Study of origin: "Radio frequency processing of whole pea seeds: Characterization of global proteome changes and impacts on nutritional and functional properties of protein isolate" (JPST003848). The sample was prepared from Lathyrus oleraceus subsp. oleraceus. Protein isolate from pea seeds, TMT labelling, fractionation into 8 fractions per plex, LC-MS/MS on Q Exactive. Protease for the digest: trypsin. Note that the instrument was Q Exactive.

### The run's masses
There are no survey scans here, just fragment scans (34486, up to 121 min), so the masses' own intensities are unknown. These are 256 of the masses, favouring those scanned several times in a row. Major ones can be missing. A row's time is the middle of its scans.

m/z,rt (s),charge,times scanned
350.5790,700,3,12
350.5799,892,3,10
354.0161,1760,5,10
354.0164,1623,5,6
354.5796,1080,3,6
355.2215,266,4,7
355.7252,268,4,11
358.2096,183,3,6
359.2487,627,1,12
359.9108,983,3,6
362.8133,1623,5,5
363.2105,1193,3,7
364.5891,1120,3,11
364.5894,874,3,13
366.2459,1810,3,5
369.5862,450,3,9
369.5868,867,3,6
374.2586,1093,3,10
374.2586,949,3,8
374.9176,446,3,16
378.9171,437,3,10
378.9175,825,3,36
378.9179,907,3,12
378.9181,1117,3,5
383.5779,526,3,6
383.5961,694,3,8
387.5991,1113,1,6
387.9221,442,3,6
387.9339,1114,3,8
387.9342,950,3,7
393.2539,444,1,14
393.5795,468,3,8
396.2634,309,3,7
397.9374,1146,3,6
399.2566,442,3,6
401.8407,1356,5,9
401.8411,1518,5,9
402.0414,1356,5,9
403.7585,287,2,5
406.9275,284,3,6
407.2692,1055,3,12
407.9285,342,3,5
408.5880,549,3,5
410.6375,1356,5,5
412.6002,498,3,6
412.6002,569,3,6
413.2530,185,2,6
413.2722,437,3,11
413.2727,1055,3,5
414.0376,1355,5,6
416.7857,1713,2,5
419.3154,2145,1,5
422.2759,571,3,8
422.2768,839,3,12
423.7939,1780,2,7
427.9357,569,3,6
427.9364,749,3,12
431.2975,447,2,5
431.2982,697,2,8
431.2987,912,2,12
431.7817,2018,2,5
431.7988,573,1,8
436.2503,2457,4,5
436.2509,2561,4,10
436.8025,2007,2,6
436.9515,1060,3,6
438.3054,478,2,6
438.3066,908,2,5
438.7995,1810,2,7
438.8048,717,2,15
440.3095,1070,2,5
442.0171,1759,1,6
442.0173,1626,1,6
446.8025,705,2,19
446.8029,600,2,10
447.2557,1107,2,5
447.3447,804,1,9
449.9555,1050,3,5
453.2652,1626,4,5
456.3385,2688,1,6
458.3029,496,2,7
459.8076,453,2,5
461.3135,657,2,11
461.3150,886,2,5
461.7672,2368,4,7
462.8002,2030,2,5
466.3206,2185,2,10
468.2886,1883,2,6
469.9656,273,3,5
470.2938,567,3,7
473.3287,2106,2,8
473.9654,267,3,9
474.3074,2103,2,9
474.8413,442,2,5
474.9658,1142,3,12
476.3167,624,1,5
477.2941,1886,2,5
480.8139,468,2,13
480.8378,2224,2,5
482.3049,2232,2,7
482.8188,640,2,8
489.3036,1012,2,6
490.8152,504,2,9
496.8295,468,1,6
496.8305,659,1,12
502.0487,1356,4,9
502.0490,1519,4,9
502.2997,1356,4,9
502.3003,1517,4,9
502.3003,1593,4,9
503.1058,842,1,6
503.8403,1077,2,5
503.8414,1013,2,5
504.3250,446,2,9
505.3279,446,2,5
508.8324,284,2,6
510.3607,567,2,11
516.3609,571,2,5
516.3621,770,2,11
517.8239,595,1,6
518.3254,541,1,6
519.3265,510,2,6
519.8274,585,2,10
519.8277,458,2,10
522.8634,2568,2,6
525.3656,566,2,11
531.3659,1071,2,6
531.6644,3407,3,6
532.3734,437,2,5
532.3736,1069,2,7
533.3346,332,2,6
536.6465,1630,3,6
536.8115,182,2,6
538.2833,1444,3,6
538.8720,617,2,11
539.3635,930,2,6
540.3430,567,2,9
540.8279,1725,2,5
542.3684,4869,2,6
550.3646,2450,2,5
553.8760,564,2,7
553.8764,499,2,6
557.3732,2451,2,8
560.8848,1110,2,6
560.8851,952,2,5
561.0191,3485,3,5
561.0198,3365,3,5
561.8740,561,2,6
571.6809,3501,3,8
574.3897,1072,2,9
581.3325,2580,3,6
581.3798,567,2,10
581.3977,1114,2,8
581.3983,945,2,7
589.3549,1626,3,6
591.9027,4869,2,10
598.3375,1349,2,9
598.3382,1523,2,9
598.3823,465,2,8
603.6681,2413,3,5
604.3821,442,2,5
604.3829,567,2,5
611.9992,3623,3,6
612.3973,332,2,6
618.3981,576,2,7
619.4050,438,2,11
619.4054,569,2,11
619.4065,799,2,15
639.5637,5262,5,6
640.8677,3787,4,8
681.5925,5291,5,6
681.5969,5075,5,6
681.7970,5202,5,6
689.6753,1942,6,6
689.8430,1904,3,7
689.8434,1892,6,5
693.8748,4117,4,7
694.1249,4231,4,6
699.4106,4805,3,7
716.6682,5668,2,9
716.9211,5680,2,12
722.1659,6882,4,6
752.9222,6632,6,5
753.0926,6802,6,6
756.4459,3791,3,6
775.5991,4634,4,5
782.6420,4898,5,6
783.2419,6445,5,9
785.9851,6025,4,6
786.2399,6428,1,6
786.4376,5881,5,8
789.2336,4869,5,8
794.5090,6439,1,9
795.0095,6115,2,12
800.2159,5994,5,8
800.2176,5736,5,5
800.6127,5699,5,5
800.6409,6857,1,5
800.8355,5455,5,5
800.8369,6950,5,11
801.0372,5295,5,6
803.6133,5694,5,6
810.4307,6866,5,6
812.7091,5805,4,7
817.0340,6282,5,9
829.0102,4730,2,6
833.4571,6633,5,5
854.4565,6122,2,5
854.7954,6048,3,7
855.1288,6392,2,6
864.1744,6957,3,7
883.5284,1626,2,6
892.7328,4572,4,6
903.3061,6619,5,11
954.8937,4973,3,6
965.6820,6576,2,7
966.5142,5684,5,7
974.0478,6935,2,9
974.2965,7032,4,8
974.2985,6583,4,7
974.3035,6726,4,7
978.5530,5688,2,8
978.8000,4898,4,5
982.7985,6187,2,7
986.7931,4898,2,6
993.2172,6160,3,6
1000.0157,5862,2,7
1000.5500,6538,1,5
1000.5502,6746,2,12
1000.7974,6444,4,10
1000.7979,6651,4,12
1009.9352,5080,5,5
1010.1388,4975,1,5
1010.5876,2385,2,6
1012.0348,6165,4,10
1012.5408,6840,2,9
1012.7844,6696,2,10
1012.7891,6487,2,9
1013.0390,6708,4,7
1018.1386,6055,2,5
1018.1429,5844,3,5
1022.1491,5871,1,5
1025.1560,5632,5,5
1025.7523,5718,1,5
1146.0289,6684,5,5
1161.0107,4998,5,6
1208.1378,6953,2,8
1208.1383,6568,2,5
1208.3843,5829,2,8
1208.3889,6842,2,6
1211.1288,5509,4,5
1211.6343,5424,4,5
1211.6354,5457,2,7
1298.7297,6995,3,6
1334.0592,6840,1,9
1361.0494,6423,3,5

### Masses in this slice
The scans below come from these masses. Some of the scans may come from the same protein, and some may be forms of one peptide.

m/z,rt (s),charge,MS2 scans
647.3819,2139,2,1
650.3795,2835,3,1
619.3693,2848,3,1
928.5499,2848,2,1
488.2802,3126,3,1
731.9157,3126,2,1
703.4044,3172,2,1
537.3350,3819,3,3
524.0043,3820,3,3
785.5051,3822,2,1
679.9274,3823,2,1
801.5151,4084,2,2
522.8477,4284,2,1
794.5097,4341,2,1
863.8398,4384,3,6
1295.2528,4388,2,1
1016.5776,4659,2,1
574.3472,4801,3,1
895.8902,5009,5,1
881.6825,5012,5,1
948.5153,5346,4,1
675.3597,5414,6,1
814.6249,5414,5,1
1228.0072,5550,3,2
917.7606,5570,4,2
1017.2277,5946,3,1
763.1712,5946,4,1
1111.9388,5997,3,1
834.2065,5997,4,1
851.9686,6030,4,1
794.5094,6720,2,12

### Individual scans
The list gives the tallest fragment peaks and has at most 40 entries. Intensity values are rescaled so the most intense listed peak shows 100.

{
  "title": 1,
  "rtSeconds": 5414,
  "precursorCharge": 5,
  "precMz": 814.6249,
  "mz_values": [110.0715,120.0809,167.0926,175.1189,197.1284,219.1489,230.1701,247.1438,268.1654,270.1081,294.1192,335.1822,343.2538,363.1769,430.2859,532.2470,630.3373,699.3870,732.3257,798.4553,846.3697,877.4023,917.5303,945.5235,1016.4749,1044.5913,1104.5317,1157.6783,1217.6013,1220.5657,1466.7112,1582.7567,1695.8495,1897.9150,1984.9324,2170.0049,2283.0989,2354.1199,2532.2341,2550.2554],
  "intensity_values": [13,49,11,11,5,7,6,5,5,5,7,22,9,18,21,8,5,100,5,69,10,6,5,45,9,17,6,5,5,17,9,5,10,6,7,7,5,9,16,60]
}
Peak assignments: none made
Match: no confident match

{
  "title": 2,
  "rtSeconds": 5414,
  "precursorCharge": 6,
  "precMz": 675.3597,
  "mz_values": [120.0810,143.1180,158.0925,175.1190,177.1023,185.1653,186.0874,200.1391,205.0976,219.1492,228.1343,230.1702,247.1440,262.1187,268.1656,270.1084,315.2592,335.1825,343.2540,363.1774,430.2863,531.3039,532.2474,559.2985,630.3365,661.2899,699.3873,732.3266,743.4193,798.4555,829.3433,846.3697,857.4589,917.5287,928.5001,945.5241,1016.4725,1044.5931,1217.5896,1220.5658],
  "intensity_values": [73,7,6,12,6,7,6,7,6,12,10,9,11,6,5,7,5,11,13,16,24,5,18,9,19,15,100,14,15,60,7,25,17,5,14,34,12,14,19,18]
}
Peak assignments: 175.1190 [y1 +R] | 532.2474 [y4 +NNE] | 661.2899 [y5 +E] | 732.3266 [y6 +A] | 846.3697 [y7 +N] | 1016.4725 [y9 +GI] | 1220.5658 [y11 +GF] | 343.2540 [b1 +(tmt)-L] | 430.2863 [b2 +S] | 699.3873 [b5 +PGD] | 798.4555 [b6 +V] | 945.5241 [b7 +F] | 1044.5931 [b8 +V] | 158.0925 [y1-NH3] | 829.3433 [y7-NH3] | 315.2592 [a1] | 917.5287 [a7] | 177.1023 [internal GF-CO] | 186.0874 [internal NA] | 200.1391 [internal IN-CO] | 205.0976 [internal GF] | 219.1492 [internal VF-CO] | 228.1343 [internal IN] | 247.1440 [internal VF] | 262.1187 [internal GFG] | 268.1656 [internal PVA] | 270.1084 [internal PGD] | 363.1774 [internal PAGH] | 559.2985 [internal PAGHPV] | 120.0810 [immonium F] | 230.1702 [tag ion]
Match: (tmt)-LSPGDVFVIPAGHPVAINASSDLNLIGFGINAENNER 0.90

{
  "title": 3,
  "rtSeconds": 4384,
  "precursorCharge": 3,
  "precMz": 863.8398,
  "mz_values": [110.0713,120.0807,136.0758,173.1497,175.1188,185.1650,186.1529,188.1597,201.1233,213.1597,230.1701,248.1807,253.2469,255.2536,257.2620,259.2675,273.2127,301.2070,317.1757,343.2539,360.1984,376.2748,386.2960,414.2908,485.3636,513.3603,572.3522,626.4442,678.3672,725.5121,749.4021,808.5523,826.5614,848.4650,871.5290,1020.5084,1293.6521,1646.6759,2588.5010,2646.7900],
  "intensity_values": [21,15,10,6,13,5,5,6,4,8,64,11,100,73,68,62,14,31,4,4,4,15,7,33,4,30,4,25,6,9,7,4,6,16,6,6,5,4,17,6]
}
Peak assignments: 175.1188 [y1 +R] | 360.1984 [y3 +GQ] | 572.3522 [y5 +LV] | 848.4650 [y7 +FE] | 1020.5084 [y9 +GD] | 301.2070 [b1 +(tmt)-A] | 414.2908 [b2 +I] | 513.3603 [b3 +V] | 626.4442 [b4 +I] | 725.5121 [b5 +V] | 826.5614 [b6 +T] | 871.5290 [b13^2] | 808.5523 [b6-H2O] | 273.2127 [a1] | 386.2960 [a2] | 485.3636 [a3] | 120.0807 [immonium F] | 230.1701 [tag ion]
Match: (tmt)-AIVIVTVTEGK(tmt)GDFELVGQR 0.99

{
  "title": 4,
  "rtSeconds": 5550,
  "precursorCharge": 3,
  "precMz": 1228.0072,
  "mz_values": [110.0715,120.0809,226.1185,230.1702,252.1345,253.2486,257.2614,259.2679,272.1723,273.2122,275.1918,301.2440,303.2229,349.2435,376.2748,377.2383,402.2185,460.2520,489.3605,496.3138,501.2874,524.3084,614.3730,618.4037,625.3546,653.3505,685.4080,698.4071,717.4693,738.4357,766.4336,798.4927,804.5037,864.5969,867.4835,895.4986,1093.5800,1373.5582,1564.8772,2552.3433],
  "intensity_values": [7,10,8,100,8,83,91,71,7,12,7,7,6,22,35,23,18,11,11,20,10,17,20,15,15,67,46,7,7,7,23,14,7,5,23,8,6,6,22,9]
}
Peak assignments: none made
Match: none found

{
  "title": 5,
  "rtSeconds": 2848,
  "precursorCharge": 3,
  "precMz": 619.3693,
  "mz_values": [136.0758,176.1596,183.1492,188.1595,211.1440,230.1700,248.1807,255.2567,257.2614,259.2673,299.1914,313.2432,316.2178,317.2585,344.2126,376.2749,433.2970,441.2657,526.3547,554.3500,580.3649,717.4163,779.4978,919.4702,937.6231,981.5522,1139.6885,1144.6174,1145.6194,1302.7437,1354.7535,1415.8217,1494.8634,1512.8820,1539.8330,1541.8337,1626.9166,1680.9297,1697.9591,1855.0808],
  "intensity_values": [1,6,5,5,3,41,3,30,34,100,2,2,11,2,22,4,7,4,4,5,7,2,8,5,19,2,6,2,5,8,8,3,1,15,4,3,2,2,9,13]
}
Peak assignments: 376.2749 [y1 +K(tmt)] | 433.2970 [y2 +G] | 580.3649 [y3 +F] | 937.6231 [y4 +K(tmt)] | 1139.6885 [y6 +SN(deam)] | 1302.7437 [y7 +Y] | 1415.8217 [y8 +I] | 1512.8820 [y9 +P] | 344.2126 [b1 +(tmt)-N] | 441.2657 [b2 +P] | 554.3500 [b3 +I] | 717.4163 [b4 +Y] | 919.4702 [b6 +SN(deam)] | 1494.8634 [y9-H2O] | 316.2178 [a1] | 526.3547 [a3] | 136.0758 [immonium Y] | 230.1700 [tag ion]
Match: (tmt)-NPIYSN(deam)K(tmt)FGK(tmt) 0.99

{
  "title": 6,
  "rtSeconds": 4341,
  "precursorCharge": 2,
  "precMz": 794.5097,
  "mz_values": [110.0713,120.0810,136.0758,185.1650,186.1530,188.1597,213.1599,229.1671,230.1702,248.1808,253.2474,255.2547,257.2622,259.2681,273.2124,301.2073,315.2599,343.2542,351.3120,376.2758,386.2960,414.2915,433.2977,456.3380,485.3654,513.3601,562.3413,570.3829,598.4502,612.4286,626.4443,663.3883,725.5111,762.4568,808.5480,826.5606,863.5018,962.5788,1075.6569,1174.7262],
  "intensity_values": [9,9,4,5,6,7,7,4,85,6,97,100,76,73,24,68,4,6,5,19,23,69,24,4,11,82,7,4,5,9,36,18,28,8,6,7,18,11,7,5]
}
Relative to scan 3, this peptide measures about 1001.49 Da lighter. Shared peaks include scan 3's b1, b2, b3, b4, b5 and b6.
Peak assignments: 376.2758 [y1 +K(tmt)] | 433.2977 [y2 +G] | 562.3413 [y3 +E] | 663.3883 [y4 +T] | 762.4568 [y5 +V] | 863.5018 [y6 +T] | 962.5788 [y7 +V] | 1075.6569 [y8 +I] | 1174.7262 [y9 +V] | 301.2073 [b1 +(tmt)-A] | 414.2915 [b2 +I] | 513.3601 [b3 +V] | 626.4443 [b4 +I] | 725.5111 [b5 +V] | 826.5606 [b6 +T] | 808.5480 [b6-H2O] | 273.2124 [a1] | 386.2960 [a2] | 485.3654 [a3] | 598.4502 [a4] | 185.1650 [internal IV-CO] | 213.1599 [internal IV] | 230.1702 [tag ion]
Match: (tmt)-AIVIVTVTEGK(tmt) 0.99

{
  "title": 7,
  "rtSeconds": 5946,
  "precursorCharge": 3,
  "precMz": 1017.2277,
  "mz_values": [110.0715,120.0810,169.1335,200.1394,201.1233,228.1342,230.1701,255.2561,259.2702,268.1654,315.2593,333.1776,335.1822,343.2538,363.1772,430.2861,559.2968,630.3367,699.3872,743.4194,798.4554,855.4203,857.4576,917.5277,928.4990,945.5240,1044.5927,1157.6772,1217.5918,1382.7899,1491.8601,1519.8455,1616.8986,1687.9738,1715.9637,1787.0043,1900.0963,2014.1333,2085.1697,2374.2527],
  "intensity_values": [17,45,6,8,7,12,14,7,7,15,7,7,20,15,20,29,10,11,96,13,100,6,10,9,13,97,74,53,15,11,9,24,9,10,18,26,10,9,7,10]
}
Against scan 2, this peptide measures about 997.45 Da lighter. The peaks in common include that scan's b1, b2, b5, b6, b7 and b8.
Peak assignments: 343.2538 [b1 +(tmt)-L] | 430.2861 [b2 +S] | 699.3872 [b5 +PGD] | 798.4554 [b6 +V] | 945.5240 [b7 +F] | 1044.5927 [b8 +V] | 1157.6772 [b9 +I] | 1382.7899 [b12 +PAG] | 1519.8455 [b13 +H] | 1616.8986 [b14 +P] | 1715.9637 [b15 +V] | 1787.0043 [b16 +A] | 1900.0963 [b17 +I] | 2014.1333 [b18 +N] | 2085.1697 [b19 +A] | 2374.2527 [b22 +SSD] | 315.2593 [a1] | 917.5277 [a7] | 1491.8601 [a13] | 1687.9738 [a15] | 200.1394 [internal IN-CO] | 228.1342 [internal IN] | 268.1654 [internal PVA] | 363.1772 [internal PAGH] | 559.2968 [internal PAGHPV] | 110.0715 [immonium H] | 120.0810 [immonium F] | 230.1701 [tag ion]
Match: (tmt)-LSPGDVFVIPAGHPVAINASSDLNLIGF 0.99

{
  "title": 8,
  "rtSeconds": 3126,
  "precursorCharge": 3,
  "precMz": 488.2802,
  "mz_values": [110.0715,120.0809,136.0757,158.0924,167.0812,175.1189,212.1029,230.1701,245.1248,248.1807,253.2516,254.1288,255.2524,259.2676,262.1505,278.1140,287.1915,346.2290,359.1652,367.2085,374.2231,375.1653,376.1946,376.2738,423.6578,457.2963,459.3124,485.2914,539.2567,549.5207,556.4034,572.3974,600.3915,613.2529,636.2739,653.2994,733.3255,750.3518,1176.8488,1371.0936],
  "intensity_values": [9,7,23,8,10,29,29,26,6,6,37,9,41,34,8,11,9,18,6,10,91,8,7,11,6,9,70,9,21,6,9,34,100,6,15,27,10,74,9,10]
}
Peak assignments: 175.1189 [y1 +R] | 262.1505 [y2 +S] | 376.1946 [y3 +N] | 539.2567 [y4 +Y] | 653.2994 [y5 +N] | 750.3518 [y6 +P] | 287.1915 [b1 +(tmt)-G] | 374.2231 [b2 +S] | 600.3915 [b4 +LL] | 158.0924 [y1-NH3] | 245.1248 [y2-NH3] | 359.1652 [y3-NH3] | 636.2739 [y5-NH3] | 733.3255 [y6-NH3] | 346.2290 [a2] | 459.3124 [a3] | 572.3974 [a4] | 212.1029 [internal PN] | 278.1140 [internal NY] | 375.1653 [internal PNY] | 136.0757 [immonium Y] | 230.1701 [tag ion]
Match: (tmt)-GSLLLPNYNSR 0.99

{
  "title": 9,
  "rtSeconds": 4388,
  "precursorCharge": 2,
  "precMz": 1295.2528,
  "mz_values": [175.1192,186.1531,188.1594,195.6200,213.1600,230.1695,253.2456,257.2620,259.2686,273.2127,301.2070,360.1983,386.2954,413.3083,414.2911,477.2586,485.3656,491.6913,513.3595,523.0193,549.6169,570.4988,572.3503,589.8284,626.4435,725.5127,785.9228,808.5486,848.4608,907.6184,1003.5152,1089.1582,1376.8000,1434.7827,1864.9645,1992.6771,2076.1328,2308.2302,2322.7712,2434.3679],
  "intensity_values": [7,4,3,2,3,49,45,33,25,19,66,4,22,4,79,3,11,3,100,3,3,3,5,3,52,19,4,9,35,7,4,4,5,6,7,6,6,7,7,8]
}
The same neutral mass as scan 3, at another charge and at about the same time. Shared peaks include that scan's b2, b3, b4, b5, y1, y3, y5 and y7.
Peak assignments: 175.1192 [y1 +R] | 360.1983 [y3 +GQ] | 572.3503 [y5 +LV] | 848.4608 [y7 +FE] | 1434.7827 [y11] | 301.2070 [b1 +(tmt)-A] | 414.2911 [b2 +I] | 513.3595 [b3 +V] | 626.4435 [b4 +I] | 725.5127 [b5 +V] | 808.5486 [b6-H2O] | 907.6184 [b7-H2O] | 273.2127 [a1] | 386.2954 [a2] | 485.3656 [a3] | 213.1600 [internal IV] | 230.1695 [tag ion]
Match: (tmt)-AIVIVTVTEGK(tmt)GDFELVGQR 0.99

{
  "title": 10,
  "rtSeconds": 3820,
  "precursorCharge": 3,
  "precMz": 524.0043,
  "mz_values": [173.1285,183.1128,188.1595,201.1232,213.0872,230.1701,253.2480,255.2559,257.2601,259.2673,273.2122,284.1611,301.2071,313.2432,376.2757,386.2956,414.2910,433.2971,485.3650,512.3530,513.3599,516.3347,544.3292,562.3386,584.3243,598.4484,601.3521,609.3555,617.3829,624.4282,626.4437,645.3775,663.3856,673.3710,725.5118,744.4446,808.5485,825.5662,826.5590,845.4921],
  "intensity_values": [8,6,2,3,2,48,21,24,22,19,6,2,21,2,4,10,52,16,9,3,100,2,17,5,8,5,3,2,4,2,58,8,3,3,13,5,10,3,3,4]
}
Peak assignments: none made
Match: unidentified

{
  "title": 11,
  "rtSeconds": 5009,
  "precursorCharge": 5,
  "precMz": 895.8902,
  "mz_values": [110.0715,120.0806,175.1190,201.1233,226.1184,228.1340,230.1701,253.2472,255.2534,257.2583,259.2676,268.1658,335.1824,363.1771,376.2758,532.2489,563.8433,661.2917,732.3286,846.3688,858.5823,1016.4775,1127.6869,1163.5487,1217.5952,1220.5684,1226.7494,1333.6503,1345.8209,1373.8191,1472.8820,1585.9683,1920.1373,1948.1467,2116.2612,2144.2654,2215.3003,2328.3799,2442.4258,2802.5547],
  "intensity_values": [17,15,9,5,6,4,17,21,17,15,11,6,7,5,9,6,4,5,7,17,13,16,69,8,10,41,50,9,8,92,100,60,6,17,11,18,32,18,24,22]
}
Relative to scan 2, this peptide measures about 428.30 Da heavier. Shared peaks include scan 2's y1, y4, y5, y6, y7, y9 and y11. Moved by the same mass: that scan's b2 to 858.5823 (b4 here), b5 to 1127.6869 (b7 here), b6 to 1226.7494 (b8 here), b7 to 1373.8191 (b9 here), b8 to 1472.8820 (b10 here).
Peak assignments: 175.1190 [y1 +R] | 532.2489 [y4 +NNE] | 661.2917 [y5 +E] | 732.3286 [y6 +A] | 846.3688 [y7 +N] | 1016.4775 [y9 +GI] | 1163.5487 [y10 +F] | 1220.5684 [y11 +G] | 1333.6503 [y12 +I] | 858.5823 [b4] | 1127.6869 [b7 +PGD] | 1226.7494 [b8 +V] | 1373.8191 [b9 +F] | 1472.8820 [b10 +V] | 1585.9683 [b11 +I] | 1948.1467 [b15] | 2144.2654 [b17 +PV] | 2215.3003 [b18 +A] | 2328.3799 [b19 +I] | 2442.4258 [b20 +N] | 2802.5547 [b24] | 1345.8209 [a9] | 1920.1373 [a15] | 2116.2612 [a17] | 201.1233 [internal LS] | 226.1184 [internal PAG] | 228.1340 [internal IN] | 268.1658 [internal PVA] | 363.1771 [internal PAGH] | 110.0715 [immonium H] | 120.0806 [immonium F] | 230.1701 [tag ion]
Match: (tmt)-AK(tmt)LSPGDVFVIPAGHPVAINASSDLNLIGFGINAENNER 0.99

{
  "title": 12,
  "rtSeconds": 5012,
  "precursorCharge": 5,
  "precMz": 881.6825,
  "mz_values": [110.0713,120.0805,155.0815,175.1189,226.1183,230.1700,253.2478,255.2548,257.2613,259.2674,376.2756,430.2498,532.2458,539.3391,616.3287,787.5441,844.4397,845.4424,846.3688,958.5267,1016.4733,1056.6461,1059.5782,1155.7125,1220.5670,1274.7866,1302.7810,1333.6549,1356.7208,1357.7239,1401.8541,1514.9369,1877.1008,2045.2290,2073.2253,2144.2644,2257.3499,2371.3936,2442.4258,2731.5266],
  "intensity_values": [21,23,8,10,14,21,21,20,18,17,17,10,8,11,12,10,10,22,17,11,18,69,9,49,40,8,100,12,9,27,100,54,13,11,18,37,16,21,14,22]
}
Relative to scan 11, the neutral mass is about 71.04 Da lighter. The peaks in common include scan 11's y1, y4, y7, y9, y11 and y12. Moved by the same mass: that scan's b4 to 787.5441 (b3 here), b7 to 1056.6461 (b6 here), b8 to 1155.7125 (b7 here), b9 to 1302.7810 (b8 here), b10 to 1401.8541 (b9 here).
Peak assignments: 175.1189 [y1 +R] | 532.2458 [y4 +NNE] | 846.3688 [y7 +NAE] | 1016.4733 [y9 +GI] | 1220.5670 [y11 +GF] | 1333.6549 [y12 +I] | 787.5441 [b3 +(tmt)-K(tmt)LS] | 1056.6461 [b6 +PGD] | 1155.7125 [b7 +V] | 1302.7810 [b8 +F] | 1401.8541 [b9 +V] | 1514.9369 [b10 +I] | 1877.1008 [b14] | 2073.2253 [b16 +PV] | 2144.2644 [b17 +A] | 2257.3499 [b18 +I] | 2371.3936 [b19 +N] | 2442.4258 [b20 +A] | 2731.5266 [b23 +SSD] | 1274.7866 [a8] | 2045.2290 [a16] | 155.0815 [internal PG] | 226.1183 [internal PAG] | 110.0713 [immonium H] | 120.0805 [immonium F] | 230.1700 [tag ion]
Match: (tmt)-K(tmt)LSPGDVFVIPAGHPVAINASSDLNLIGFGINAENNER 0.99

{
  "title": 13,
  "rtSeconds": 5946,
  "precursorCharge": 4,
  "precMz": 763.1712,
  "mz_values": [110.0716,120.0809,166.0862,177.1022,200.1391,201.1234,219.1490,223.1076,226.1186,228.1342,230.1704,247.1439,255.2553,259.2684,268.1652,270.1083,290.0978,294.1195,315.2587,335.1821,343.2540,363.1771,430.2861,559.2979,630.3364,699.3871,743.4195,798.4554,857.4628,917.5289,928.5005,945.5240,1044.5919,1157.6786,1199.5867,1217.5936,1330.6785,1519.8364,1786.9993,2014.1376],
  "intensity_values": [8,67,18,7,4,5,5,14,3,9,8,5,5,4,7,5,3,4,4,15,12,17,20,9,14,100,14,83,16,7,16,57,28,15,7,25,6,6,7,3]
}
Same neutral mass as scan 7, at another charge and at about the same time. Shared peaks include that scan's b5, b6, b7, b8, b9, b13, b16 and b18.
Peak assignments: 166.0862 [y1 +F] | 223.1076 [y2 +G] | 343.2540 [b1 +(tmt)-L] | 430.2861 [b2 +S] | 699.3871 [b5 +PGD] | 798.4554 [b6 +V] | 945.5240 [b7 +F] | 1044.5919 [b8 +V] | 1157.6786 [b9 +I] | 1519.8364 [b13] | 1786.9993 [b16 +PVA] | 2014.1376 [b18 +IN] | 315.2587 [a1] | 917.5289 [a7] | 200.1391 [internal IN-CO] | 219.1490 [internal VF-CO] | 226.1186 [internal PAG] | 228.1342 [internal IN] | 247.1439 [internal VF] | 268.1652 [internal PVA] | 270.1083 [internal PGD] | 290.0978 [internal SSD] | 363.1771 [internal PAGH] | 559.2979 [internal PAGHPV] | 110.0716 [immonium H] | 120.0809 [immonium F] | 230.1704 [tag ion]
Match: (tmt)-LSPGDVFVIPAGHPVAINASSDLNLIGF 0.90

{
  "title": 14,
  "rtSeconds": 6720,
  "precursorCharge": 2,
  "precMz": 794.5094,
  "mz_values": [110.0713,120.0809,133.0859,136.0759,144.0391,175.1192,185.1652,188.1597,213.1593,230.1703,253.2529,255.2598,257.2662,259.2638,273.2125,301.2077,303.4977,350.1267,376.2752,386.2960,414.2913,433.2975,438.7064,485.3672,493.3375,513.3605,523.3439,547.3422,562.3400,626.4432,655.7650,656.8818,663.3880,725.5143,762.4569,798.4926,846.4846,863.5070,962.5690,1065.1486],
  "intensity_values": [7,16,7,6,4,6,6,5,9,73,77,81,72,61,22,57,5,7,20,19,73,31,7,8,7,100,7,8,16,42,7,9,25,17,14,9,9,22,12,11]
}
Same precursor as scan 6, but 40 min later. The peaks in common include that scan's b5, y1, y2, y3, y4, y5, y6 and y7.
Peak assignments: 376.2752 [y1 +K(tmt)] | 433.2975 [y2 +G] | 562.3400 [y3 +E] | 663.3880 [y4 +T] | 762.4569 [y5 +V] | 863.5070 [y6 +T] | 962.5690 [y7 +V] | 301.2077 [b1 +(tmt)-A] | 414.2913 [b2 +I] | 513.3605 [b3 +V] | 626.4432 [b4 +I] | 725.5143 [b5 +V] | 846.4846 [y6-NH3] | 273.2125 [a1] | 386.2960 [a2] | 485.3672 [a3] | 185.1652 [internal IV-CO] | 213.1593 [internal IV] | 230.1703 [tag ion]
Match: (tmt)-AIVIVTVTEGK(tmt) 0.99

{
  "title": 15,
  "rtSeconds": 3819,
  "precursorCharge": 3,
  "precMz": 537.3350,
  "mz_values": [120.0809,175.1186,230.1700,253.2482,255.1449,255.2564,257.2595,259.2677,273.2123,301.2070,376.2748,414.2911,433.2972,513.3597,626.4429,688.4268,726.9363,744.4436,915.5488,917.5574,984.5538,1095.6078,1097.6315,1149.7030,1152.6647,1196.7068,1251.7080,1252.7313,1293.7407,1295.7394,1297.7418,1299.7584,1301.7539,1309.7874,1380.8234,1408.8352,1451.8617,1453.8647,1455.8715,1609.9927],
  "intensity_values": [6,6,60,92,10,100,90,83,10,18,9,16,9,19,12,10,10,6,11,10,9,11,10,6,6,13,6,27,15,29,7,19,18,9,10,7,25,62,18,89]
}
Peak assignments: 376.2748 [y1 +K(tmt)] | 433.2972 [y2 +G] | 984.5538 [y7] | 1097.6315 [y8 +I] | 1196.7068 [y9 +V] | 1309.7874 [y10 +I] | 301.2070 [b1 +(tmt)-A] | 414.2911 [b2 +I] | 513.3597 [b3 +V] | 626.4429 [b4 +I] | 273.2123 [a1] | 1609.9927 [precursor] | 230.1700 [tag ion]
Match: (tmt)-AIVIVTVTEGK(tmt) with a sodium ion in place of a proton (+21.982 Da); the site is not settled 0.40

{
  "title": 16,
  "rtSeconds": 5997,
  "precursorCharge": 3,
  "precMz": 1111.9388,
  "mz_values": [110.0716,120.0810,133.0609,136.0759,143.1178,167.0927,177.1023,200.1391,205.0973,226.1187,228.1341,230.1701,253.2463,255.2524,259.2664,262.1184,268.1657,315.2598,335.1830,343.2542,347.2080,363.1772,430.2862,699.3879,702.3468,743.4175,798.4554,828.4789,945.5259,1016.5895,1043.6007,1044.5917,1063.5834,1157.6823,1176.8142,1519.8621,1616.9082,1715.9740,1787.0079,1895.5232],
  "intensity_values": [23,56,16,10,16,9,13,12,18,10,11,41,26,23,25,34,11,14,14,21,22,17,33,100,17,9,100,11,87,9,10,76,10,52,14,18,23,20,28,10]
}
Against scan 7, this peptide measures about 284.13 Da heavier. Shared peaks include scan 7's b6, b7, b8, b9, b13, b14, b15 and b16.
Peak assignments: 133.0609 [y1 +N] | 343.2542 [b1 +(tmt)-L] | 430.2862 [b2 +S] | 699.3879 [b5 +PGD] | 798.4554 [b6 +V] | 945.5259 [b7 +F] | 1044.5917 [b8 +V] | 1157.6823 [b9 +I] | 1519.8621 [b13] | 1616.9082 [b14 +P] | 1715.9740 [b15 +V] | 1787.0079 [b16 +A] | 228.1341 [y2-H2O] | 315.2598 [a1] | 177.1023 [internal GF-CO] | 205.0973 [internal GF] | 226.1187 [internal PAG] | 262.1184 [internal GFG] | 268.1657 [internal PVA] | 363.1772 [internal PAGH] | 110.0716 [immonium H] | 120.0810 [immonium F] | 230.1701 [tag ion]
Match: (tmt)-LSPGDVFVIPAGHPVAINASSDLNLIGFGIN 0.90

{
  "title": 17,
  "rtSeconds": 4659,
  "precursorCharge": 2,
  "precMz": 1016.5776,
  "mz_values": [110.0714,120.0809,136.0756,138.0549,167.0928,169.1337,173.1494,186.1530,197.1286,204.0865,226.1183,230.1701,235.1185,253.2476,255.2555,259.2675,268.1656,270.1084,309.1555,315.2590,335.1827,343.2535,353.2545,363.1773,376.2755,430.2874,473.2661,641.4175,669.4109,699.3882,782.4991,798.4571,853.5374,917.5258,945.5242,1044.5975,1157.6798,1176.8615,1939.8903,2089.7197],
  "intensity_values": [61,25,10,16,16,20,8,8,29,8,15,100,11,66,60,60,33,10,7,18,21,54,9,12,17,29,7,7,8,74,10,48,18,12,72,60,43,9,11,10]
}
Compared with scan 13, this peptide measures about 1017.52 Da lighter. Shared peaks include that scan's b1, b2, b5, b6, b7, b8 and b9.
Peak assignments: 343.2535 [b1 +(tmt)-L] | 430.2874 [b2 +S] | 699.3882 [b5 +PGD] | 798.4571 [b6 +V] | 945.5242 [b7 +F] | 1044.5975 [b8 +V] | 1157.6798 [b9 +I] | 315.2590 [a1] | 917.5258 [a7] | 169.1337 [internal PV-CO] | 197.1286 [internal PV] | 226.1183 [internal PAG] | 235.1185 [internal HP] | 268.1656 [internal PVA] | 270.1084 [internal PGD] | 363.1773 [internal PAGH] | 110.0714 [immonium H] | 120.0809 [immonium F] | 230.1701 [tag ion]
Match: (tmt)-LSPGDVFVIPAGHPVAIN 0.85

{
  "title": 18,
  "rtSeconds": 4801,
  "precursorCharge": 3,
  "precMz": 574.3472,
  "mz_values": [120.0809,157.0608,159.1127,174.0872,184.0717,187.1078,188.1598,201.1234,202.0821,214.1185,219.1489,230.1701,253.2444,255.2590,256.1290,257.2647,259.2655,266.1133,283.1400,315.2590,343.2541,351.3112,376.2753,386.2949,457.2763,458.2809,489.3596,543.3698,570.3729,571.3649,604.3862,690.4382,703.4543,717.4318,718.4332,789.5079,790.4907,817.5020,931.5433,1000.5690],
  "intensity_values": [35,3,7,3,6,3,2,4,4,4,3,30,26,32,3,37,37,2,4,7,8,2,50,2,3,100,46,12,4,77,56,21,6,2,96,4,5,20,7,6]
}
Peak assignments: 376.2753 [y1 +K(tmt)] | 489.3596 [y2 +L] | 604.3862 [y3 +D] | 703.4543 [y4 +V] | 790.4907 [y5 +S] | 343.2541 [b1 +(tmt)-L] | 458.2809 [b2 +D] | 571.3649 [b3 +L] | 718.4332 [b4 +F] | 817.5020 [b5 +V] | 931.5433 [b6 +N] | 1000.5690 [b7-H2O] | 315.2590 [a1] | 543.3698 [a3] | 690.4382 [a4] | 789.5079 [a5] | 159.1127 [internal SV-CO] | 174.0872 [internal NS-CO] | 184.0717 [internal NS-H2O] | 187.1078 [internal SV] | 202.0821 [internal NS] | 214.1185 [internal VN] | 120.0809 [immonium F] | 230.1701 [tag ion]
Match: (tmt)-LDLFVNSVDLK(tmt) 0.50 / (tmt)-LDIFVNSVDIK(tmt) 0.50

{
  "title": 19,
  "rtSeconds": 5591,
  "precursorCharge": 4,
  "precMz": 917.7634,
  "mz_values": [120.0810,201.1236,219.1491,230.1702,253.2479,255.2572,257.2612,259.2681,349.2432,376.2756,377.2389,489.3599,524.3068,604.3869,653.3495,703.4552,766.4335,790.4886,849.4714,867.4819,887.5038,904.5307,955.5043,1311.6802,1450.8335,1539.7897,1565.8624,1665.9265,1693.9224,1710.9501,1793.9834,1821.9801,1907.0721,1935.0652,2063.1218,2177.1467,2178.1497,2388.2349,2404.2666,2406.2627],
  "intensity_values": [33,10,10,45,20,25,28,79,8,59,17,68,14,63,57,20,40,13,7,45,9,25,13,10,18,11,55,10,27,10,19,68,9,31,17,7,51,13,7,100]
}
Peak assignments: 376.2756 [y1 +K(tmt)] | 489.3599 [y2 +L] | 604.3869 [y3 +D] | 703.4552 [y4 +V] | 790.4886 [y5 +S] | 904.5307 [y6 +N] | 377.2389 [b1 +(tmt)-F] | 524.3068 [b2 +F] | 653.3495 [b3 +E] | 766.4335 [b4 +L] | 867.4819 [b5 +T] | 1450.8335 [b8 +PEK(tmt)] | 2177.1467 [b14] | 887.5038 [y6-NH3] | 849.4714 [b5-H2O] | 2388.2349 [b16-NH3] | 349.2432 [a1] | 120.0810 [immonium F] | 230.1702 [tag ion]
Match: (tmt)-FFELTPEK(tmt)NQQLQDLDLFVNSVDLK(tmt) 0.50 / (tmt)-FFEITPEK(tmt)NQQLQDLDIFVNSVDIK(tmt) 0.50

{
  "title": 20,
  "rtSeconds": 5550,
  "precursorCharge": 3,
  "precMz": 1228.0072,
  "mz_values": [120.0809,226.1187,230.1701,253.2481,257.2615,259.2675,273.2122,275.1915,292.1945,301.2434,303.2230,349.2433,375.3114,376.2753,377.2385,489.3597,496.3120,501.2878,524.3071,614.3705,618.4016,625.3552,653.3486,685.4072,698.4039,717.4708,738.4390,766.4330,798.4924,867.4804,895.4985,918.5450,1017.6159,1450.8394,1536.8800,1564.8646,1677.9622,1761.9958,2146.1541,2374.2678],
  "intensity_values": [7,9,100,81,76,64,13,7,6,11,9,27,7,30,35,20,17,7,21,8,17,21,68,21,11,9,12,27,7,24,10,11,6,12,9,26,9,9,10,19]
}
Peak assignments: none made
Match: no confident match

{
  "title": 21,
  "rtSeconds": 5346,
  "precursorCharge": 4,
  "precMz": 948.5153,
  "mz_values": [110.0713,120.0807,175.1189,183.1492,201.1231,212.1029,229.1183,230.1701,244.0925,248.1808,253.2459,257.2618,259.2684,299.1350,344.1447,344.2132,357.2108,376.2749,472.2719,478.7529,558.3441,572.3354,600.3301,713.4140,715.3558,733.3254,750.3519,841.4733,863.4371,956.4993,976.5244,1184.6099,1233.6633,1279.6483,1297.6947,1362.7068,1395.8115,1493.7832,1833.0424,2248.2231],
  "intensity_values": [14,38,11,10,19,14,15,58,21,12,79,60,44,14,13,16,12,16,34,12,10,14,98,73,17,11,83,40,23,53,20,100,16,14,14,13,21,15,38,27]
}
Peak assignments: 175.1189 [y1 +R] | 750.3519 [y6] | 863.4371 [y7 +L] | 976.5244 [y8 +L] | 1233.6633 [y11 +GSL] | 1362.7068 [y12 +E] | 1833.0424 [y14 +LK(tmt)] | 2248.2231 [y18] | 344.2132 [b1 +(tmt)-N] | 472.2719 [b2 +Q] | 600.3301 [b3 +Q] | 713.4140 [b4 +L] | 841.4733 [b5 +Q] | 956.4993 [b6 +D] | 1184.6099 [b8 +LD] | 1297.6947 [b9 +L] | 733.3254 [y6-NH3] | 572.3354 [a3] | 201.1231 [internal SL] | 212.1029 [internal PN] | 229.1183 [internal DL] | 244.0925 [internal QD] | 344.1447 [internal DLD] | 120.0807 [immonium F] | 230.1701 [tag ion]
Match: (tmt)-NQQLQDLDLFVNSVDLK(tmt)EGSLLLPNYNSR 0.50 / (tmt)-NQQLQDLDIFVNSVDIK(tmt)EGSLLLPNYNSR 0.50

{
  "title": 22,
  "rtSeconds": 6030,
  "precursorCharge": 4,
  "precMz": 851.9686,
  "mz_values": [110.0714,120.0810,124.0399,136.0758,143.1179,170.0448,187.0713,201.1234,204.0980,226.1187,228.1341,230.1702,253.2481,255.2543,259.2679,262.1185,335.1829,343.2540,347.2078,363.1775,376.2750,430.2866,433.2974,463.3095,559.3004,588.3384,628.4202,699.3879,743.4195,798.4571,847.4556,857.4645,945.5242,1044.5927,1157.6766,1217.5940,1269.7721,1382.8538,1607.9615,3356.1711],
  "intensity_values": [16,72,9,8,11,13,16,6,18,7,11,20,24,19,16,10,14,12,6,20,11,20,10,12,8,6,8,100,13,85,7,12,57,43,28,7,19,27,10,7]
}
Against scan 16, this peptide measures about 71.05 Da heavier. The peaks in common include that scan's b1, b2, b5, b6, b7, b8 and b9.
Peak assignments: 204.0980 [y2 +NA] | 343.2540 [b1 +(tmt)-L] | 430.2866 [b2 +S] | 699.3879 [b5 +PGD] | 798.4571 [b6 +V] | 945.5242 [b7 +F] | 1044.5927 [b8 +V] | 1157.6766 [b9 +I] | 187.0713 [y2-NH3] | 847.4556 [precursor-H2O^4] | 226.1187 [internal PAG] | 228.1341 [internal IN] | 262.1185 [internal GFG] | 363.1775 [internal PAGH] | 559.3004 [internal PAGHPV] | 110.0714 [immonium H] | 120.0810 [immonium F] | 230.1702 [tag ion]
Match: (tmt)-LSPGDVFVIPAGHPVAINASSDLNLIGFGINA 0.90

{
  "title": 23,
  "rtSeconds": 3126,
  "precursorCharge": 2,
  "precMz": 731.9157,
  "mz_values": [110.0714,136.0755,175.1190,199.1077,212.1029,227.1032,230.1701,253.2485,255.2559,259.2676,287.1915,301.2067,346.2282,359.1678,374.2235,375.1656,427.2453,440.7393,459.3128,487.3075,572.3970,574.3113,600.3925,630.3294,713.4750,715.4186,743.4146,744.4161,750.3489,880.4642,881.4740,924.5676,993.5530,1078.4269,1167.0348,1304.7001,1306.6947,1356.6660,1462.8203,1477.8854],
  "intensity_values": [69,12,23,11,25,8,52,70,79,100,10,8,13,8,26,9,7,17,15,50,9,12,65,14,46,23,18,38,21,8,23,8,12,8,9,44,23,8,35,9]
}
Same neutral mass as scan 8, at another charge and at about the same time. Recurring here: scan 8's b1, b2, b4, y1 and y6.
Peak assignments: 175.1190 [y1 +R] | 750.3489 [y6] | 287.1915 [b1 +(tmt)-G] | 374.2235 [b2 +S] | 487.3075 [b3 +L] | 600.3925 [b4 +L] | 713.4750 [b5 +L] | 924.5676 [b7 +PN] | 359.1678 [y3-NH3] | 346.2282 [a2] | 459.3128 [a3] | 572.3970 [a4] | 1462.8203 [precursor] | 375.1656 [internal PNY] | 136.0755 [immonium Y] | 230.1701 [tag ion]
Match: (tmt)-GSLLLPNYNSR 0.99

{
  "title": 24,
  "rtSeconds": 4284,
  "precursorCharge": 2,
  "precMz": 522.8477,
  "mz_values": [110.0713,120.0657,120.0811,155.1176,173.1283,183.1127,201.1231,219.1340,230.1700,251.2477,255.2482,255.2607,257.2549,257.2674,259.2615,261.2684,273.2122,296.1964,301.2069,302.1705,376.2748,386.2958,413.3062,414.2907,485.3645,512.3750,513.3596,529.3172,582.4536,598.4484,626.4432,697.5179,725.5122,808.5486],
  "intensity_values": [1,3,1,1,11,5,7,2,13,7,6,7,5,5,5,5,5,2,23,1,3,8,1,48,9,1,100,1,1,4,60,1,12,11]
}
Against scan 14, this peptide measures about 543.32 Da lighter. Recurring here: that scan's b1, b2, b3, b4 and b5. Shifted by that mass: scan 14's y4 to 120.0657 (y1 here), y5 to 219.1340 (y2 here).
Peak assignments: 120.0657 [y1 +T] | 219.1340 [y2 +V] | 301.2069 [b1 +(tmt)-A] | 414.2907 [b2 +I] | 513.3596 [b3 +V] | 626.4432 [b4 +I] | 725.5122 [b5 +V] | 201.1231 [y2-H2O] | 302.1705 [y3-H2O] | 808.5486 [b6-H2O] | 273.2122 [a1] | 386.2958 [a2] | 485.3645 [a3] | 598.4484 [a4] | 697.5179 [a5] | 230.1700 [tag ion]
Match: (tmt)-AIVIVTVT 0.99

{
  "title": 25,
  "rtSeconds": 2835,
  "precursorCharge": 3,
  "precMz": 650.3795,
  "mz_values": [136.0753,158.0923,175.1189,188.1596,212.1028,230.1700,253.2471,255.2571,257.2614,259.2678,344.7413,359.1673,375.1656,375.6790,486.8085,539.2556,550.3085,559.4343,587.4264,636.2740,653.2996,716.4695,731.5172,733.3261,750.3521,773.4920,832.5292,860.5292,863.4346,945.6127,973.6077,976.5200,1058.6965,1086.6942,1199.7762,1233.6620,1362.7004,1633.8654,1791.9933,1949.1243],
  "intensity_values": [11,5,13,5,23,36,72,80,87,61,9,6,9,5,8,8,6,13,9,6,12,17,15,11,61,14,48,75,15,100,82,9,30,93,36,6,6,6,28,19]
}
Compared with scan 8, the neutral mass is about 486.30 Da heavier. Recurring here: that scan's y1, y4, y5 and y6. Shifted by that mass: scan 8's b1 to 773.4920 (b3 here), b2 to 860.5292 (b4 here), b4 to 1086.6942 (b6 here).
Peak assignments: 175.1189 [y1 +R] | 539.2556 [y4 +YNS] | 653.2996 [y5 +N] | 750.3521 [y6 +P] | 375.6790 [y6^2] | 863.4346 [y7 +L] | 976.5200 [y8 +L] | 1233.6620 [y11 +GSL] | 1362.7004 [y12 +E] | 587.4264 [b1 +(tmt)-K(tmt)] | 716.4695 [b2 +E] | 773.4920 [b3 +G] | 860.5292 [b4 +S] | 973.6077 [b5 +L] | 1086.6942 [b6 +L] | 1199.7762 [b7 +L] | 158.0923 [y1-NH3] | 359.1673 [y3-NH3] | 636.2740 [y5-NH3] | 733.3261 [y6-NH3] | 559.4343 [a1] | 832.5292 [a4] | 945.6127 [a5] | 1058.6965 [a6] | 1949.1243 [precursor] | 212.1028 [internal PN] | 375.1656 [internal PNY] | 136.0753 [immonium Y] | 230.1700 [tag ion]
Match: (tmt)-K(tmt)EGSLLLPNYNSR 0.99

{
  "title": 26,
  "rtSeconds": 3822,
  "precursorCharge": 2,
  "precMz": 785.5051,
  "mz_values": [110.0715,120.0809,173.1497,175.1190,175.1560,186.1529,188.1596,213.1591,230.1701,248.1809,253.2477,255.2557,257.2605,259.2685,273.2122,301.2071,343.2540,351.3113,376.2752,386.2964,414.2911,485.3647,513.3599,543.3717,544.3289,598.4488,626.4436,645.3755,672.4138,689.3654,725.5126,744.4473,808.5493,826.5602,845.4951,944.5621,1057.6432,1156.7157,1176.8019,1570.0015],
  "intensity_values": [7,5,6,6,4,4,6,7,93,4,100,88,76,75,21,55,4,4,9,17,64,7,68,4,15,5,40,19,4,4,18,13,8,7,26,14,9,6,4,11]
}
Relative to scan 14, the neutral mass is about 18.01 Da lighter. Recurring here: scan 14's b1, b2, b3, b4, b5 and y1. Shifted by that mass: that scan's y3 to 544.3289, y4 to 645.3755, y5 to 744.4473, y6 to 845.4951, y7 to 944.5621.
Peak assignments: 376.2752 [y1 +K(tmt)] | 544.3289 [y3 +E(-h2o)G] | 645.3755 [y4 +T] | 744.4473 [y5 +V] | 845.4951 [y6 +T] | 944.5621 [y7 +V] | 1057.6432 [y8 +I] | 1156.7157 [y9 +V] | 301.2071 [b1 +(tmt)-A] | 414.2911 [b2 +I] | 513.3599 [b3 +V] | 626.4436 [b4 +I] | 725.5126 [b5 +V] | 826.5602 [b6 +T] | 808.5493 [b6-H2O] | 273.2122 [a1] | 386.2964 [a2] | 485.3647 [a3] | 598.4488 [a4] | 1570.0015 [precursor] | 213.1591 [internal IV] | 230.1701 [tag ion]
Match: (tmt)-AIVIVTVTE(-h2o)GK(tmt) 0.70 / (tmt)-AIVIVTVT(-h2o)EGK(tmt) 0.20

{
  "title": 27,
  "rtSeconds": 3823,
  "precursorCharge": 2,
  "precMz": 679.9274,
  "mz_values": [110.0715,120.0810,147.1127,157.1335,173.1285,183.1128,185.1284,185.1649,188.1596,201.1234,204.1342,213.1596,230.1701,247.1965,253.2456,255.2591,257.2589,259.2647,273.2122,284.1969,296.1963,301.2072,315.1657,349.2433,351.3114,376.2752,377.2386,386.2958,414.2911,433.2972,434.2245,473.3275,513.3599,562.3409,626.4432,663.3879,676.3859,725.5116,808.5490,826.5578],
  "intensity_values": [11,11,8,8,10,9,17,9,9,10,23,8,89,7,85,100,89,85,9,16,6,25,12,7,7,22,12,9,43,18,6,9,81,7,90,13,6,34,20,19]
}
Relative to scan 14, the neutral mass is about 229.16 Da lighter. Shared peaks include that scan's y1, y2, y3 and y4. Shifted by that mass: scan 14's b2 to 185.1284, b3 to 284.1969.
Peak assignments: 376.2752 [y1 +K(tmt)] | 433.2972 [y2 +G] | 562.3409 [y3 +E] | 663.3879 [y4 +T] | 185.1284 [b2 +AI] | 284.1969 [b3 +V] | 157.1335 [a2] | 230.1701 [tag ion]
Match: AIVIVTVTEGK(tmt) 0.90

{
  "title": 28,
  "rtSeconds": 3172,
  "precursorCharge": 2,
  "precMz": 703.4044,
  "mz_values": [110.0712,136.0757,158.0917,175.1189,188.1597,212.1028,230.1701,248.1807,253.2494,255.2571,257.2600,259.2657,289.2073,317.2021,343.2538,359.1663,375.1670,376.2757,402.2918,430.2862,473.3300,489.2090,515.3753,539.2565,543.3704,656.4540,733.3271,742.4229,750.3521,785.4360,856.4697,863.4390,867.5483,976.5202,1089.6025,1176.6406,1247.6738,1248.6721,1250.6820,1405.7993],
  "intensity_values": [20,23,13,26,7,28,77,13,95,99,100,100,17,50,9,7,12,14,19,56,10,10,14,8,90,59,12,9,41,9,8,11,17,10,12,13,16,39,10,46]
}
Relative to scan 23, the neutral mass is about 57.02 Da lighter. Shared peaks include that scan's y1 and y6. Shifted by that mass: that scan's b2 to 317.2021 (b1 here), b3 to 430.2862 (b2 here), b4 to 543.3704 (b3 here), b5 to 656.4540 (b4 here), b7 to 867.5483 (b6 here).
Peak assignments: 175.1189 [y1 +R] | 539.2565 [y4 +YNS] | 750.3521 [y6 +PN] | 863.4390 [y7 +L] | 976.5202 [y8 +L] | 1089.6025 [y9 +L] | 317.2021 [b1 +(tmt)-S] | 430.2862 [b2 +L] | 543.3704 [b3 +L] | 656.4540 [b4 +L] | 867.5483 [b6 +PN] | 158.0917 [y1-NH3] | 359.1663 [y3-NH3] | 733.3271 [y6-NH3] | 289.2073 [a1] | 402.2918 [a2] | 515.3753 [a3] | 1405.7993 [precursor] | 375.1670 [internal PNY] | 489.2090 [internal PNYN] | 136.0757 [immonium Y] | 230.1701 [tag ion]
Match: (tmt)-SLLLPNYNSR 0.99

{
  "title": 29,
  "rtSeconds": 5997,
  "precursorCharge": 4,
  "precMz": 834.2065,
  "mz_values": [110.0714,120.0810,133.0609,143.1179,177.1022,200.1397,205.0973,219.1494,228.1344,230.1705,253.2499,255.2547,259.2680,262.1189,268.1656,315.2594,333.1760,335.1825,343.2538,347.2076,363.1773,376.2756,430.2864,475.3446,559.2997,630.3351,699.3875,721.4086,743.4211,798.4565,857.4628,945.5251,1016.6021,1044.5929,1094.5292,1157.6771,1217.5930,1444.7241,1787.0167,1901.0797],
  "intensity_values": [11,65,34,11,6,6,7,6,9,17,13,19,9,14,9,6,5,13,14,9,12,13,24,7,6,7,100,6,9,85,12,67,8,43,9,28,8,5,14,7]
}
The same neutral mass as scan 16, in a different charge state and at about the same time. Shared peaks include scan 16's b2, b5, b6, b7, b8, b9, b16 and y1.
Peak assignments: 133.0609 [y1 +N] | 343.2538 [b1 +(tmt)-L] | 430.2864 [b2 +S] | 699.3875 [b5 +PGD] | 798.4565 [b6 +V] | 945.5251 [b7 +F] | 1044.5929 [b8 +V] | 1157.6771 [b9 +I] | 1787.0167 [b16] | 228.1344 [y2-H2O] | 315.2594 [a1] | 1016.6021 [a8] | 177.1022 [internal GF-CO] | 205.0973 [internal GF] | 262.1189 [internal GFG] | 268.1656 [internal PVA] | 363.1773 [internal PAGH] | 559.2997 [internal PAGHPV] | 110.0714 [immonium H] | 120.0810 [immonium F] | 230.1705 [tag ion]
Match: (tmt)-LSPGDVFVIPAGHPVAINASSDLNLIGFGIN 0.90

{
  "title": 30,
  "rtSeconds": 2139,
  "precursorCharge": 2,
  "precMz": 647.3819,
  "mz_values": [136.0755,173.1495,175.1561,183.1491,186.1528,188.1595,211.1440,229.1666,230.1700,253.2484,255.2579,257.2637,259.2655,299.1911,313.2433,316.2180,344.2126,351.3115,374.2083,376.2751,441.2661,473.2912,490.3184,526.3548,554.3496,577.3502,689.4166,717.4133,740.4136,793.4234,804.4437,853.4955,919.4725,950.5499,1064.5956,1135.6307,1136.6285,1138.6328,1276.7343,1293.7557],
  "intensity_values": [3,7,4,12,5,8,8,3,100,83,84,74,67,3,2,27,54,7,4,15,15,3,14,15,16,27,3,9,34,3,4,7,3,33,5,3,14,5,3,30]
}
Against scan 5, this peptide measures about 562.34 Da lighter. Recurring here: scan 5's b1, b2, b3, b4 and y1. Moved by the same mass: that scan's y6 to 577.3502 (y3 here), y7 to 740.4136 (y4 here), y8 to 853.4955 (y5 here), y9 to 950.5499 (y6 here).
Peak assignments: 376.2751 [y1 +K(tmt)] | 490.3184 [y2 +N] | 577.3502 [y3 +S] | 740.4136 [y4 +Y] | 853.4955 [y5 +I] | 950.5499 [y6 +P] | 344.2126 [b1 +(tmt)-N] | 441.2661 [b2 +P] | 554.3496 [b3 +I] | 717.4133 [b4 +Y] | 804.4437 [b5 +S] | 473.2912 [y2-NH3] | 316.2180 [a1] | 526.3548 [a3] | 689.4166 [a4] | 1293.7557 [precursor] | 374.2083 [internal PIY] | 136.0755 [immonium Y] | 230.1700 [tag ion]
Match: (tmt)-NPIYSNK(tmt) 0.99

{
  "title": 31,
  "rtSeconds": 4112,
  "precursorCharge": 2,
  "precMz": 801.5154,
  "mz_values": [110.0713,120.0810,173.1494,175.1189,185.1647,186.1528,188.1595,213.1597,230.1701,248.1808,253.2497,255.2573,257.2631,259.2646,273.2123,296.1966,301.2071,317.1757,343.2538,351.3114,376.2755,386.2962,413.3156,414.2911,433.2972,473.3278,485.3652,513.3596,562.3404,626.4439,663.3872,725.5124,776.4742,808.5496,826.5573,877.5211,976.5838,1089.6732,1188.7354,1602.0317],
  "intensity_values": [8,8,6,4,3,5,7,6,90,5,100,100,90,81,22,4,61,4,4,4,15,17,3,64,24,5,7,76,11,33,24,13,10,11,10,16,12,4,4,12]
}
Peak assignments: none made
Match: no reliable match

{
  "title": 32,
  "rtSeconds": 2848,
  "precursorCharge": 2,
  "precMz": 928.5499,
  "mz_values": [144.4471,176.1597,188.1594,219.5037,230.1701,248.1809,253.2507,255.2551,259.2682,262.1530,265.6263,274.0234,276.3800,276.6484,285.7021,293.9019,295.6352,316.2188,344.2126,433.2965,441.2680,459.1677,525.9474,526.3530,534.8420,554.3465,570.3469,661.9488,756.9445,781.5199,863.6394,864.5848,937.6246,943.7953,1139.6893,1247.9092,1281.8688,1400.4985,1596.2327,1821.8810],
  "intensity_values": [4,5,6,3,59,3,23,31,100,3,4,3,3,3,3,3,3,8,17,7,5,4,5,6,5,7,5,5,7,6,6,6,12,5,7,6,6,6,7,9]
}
The same neutral mass as scan 5, at another charge and at about the same time. Recurring here: that scan's b1, b2, b3, y2, y4 and y6.
Peak assignments: 433.2965 [y2 +GK(tmt)] | 937.6246 [y4 +K(tmt)F] | 1139.6893 [y6 +SN(deam)] | 570.3469 [y6^2] | 756.9445 [y9^2 +PIY] | 344.2126 [b1 +(tmt)-N] | 441.2680 [b2 +P] | 554.3465 [b3 +I] | 316.2188 [a1] | 526.3530 [a3] | 230.1701 [tag ion]
Match: (tmt)-NPIYSN(deam)K(tmt)FGK(tmt) 0.55

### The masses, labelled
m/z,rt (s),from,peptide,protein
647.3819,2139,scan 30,(tmt)-NPIYSNK(tmt),vc-2
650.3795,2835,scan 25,(tmt)-K(tmt)EGSLLLPNYNSR,vc-2
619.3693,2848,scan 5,(tmt)-NPIYSN(deam)K(tmt)FGK(tmt),vc-2
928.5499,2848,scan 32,(tmt)-NPIYSN(deam)K(tmt)FGK(tmt) (uncertain),"vc-2, if the peptide is right"
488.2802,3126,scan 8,(tmt)-GSLLLPNYNSR,vc-2
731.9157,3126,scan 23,(tmt)-GSLLLPNYNSR,vc-2
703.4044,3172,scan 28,(tmt)-SLLLPNYNSR,vc-2
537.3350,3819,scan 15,"(tmt)-AIVIVTVTEGK(tmt), carrying a sodium ion in place of a proton (+21.982 Da) at an undetermined site (only a guess)","vc-2, if the peptide is right"
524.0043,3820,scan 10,unlabelled,-
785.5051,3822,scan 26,(tmt)-AIVIVTVTE(-h2o)GK(tmt) (site uncertain),vc-2
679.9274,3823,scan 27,AIVIVTVTEGK(tmt),vc-2
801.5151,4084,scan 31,unlabelled,-
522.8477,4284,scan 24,(tmt)-AIVIVTVT,vc-2
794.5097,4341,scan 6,(tmt)-AIVIVTVTEGK(tmt),vc-2
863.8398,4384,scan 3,(tmt)-AIVIVTVTEGK(tmt)GDFELVGQR,vc-2
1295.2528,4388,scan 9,(tmt)-AIVIVTVTEGK(tmt)GDFELVGQR,vc-2
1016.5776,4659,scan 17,(tmt)-LSPGDVFVIPAGHPVAIN,vc-2
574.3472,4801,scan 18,(tmt)-LDLFVNSVDLK(tmt) (I or L uncertain),vc-2
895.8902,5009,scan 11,(tmt)-AK(tmt)LSPGDVFVIPAGHPVAINASSDLNLIGFGINAENNER,vc-2
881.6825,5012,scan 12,(tmt)-K(tmt)LSPGDVFVIPAGHPVAINASSDLNLIGFGINAENNER,vc-2
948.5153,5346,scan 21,(tmt)-NQQLQDLDLFVNSVDLK(tmt)EGSLLLPNYNSR (I or L uncertain),vc-2
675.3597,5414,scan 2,(tmt)-LSPGDVFVIPAGHPVAINASSDLNLIGFGINAENNER,vc-2
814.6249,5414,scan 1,unlabelled,-
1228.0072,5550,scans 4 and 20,unlabelled,-
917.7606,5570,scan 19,(tmt)-FFELTPEK(tmt)NQQLQDLDLFVNSVDLK(tmt) (I or L uncertain),vc-2
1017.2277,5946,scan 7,(tmt)-LSPGDVFVIPAGHPVAINASSDLNLIGF,vc-2
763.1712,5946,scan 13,(tmt)-LSPGDVFVIPAGHPVAINASSDLNLIGF,vc-2
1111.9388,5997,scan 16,(tmt)-LSPGDVFVIPAGHPVAINASSDLNLIGFGIN,vc-2
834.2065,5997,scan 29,(tmt)-LSPGDVFVIPAGHPVAINASSDLNLIGFGIN,vc-2
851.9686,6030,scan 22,(tmt)-LSPGDVFVIPAGHPVAINASSDLNLIGFGINA,vc-2
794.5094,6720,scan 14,(tmt)-AIVIVTVTEGK(tmt),vc-2

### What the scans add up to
- Scans 2, 3, 5, 6, 7, 8, 9, 11, 12, 13, 14, 16, 17, 18, 19, 21, 22, 23, 24, 25, 26, 27, 28, 29 and 30: 18 peptides of Vicilin 47k (vc-2, D3VNE2). These scans cover residues 256-322 and 349-387 of its 438 residues. Scans 15 and 32 may belong here too.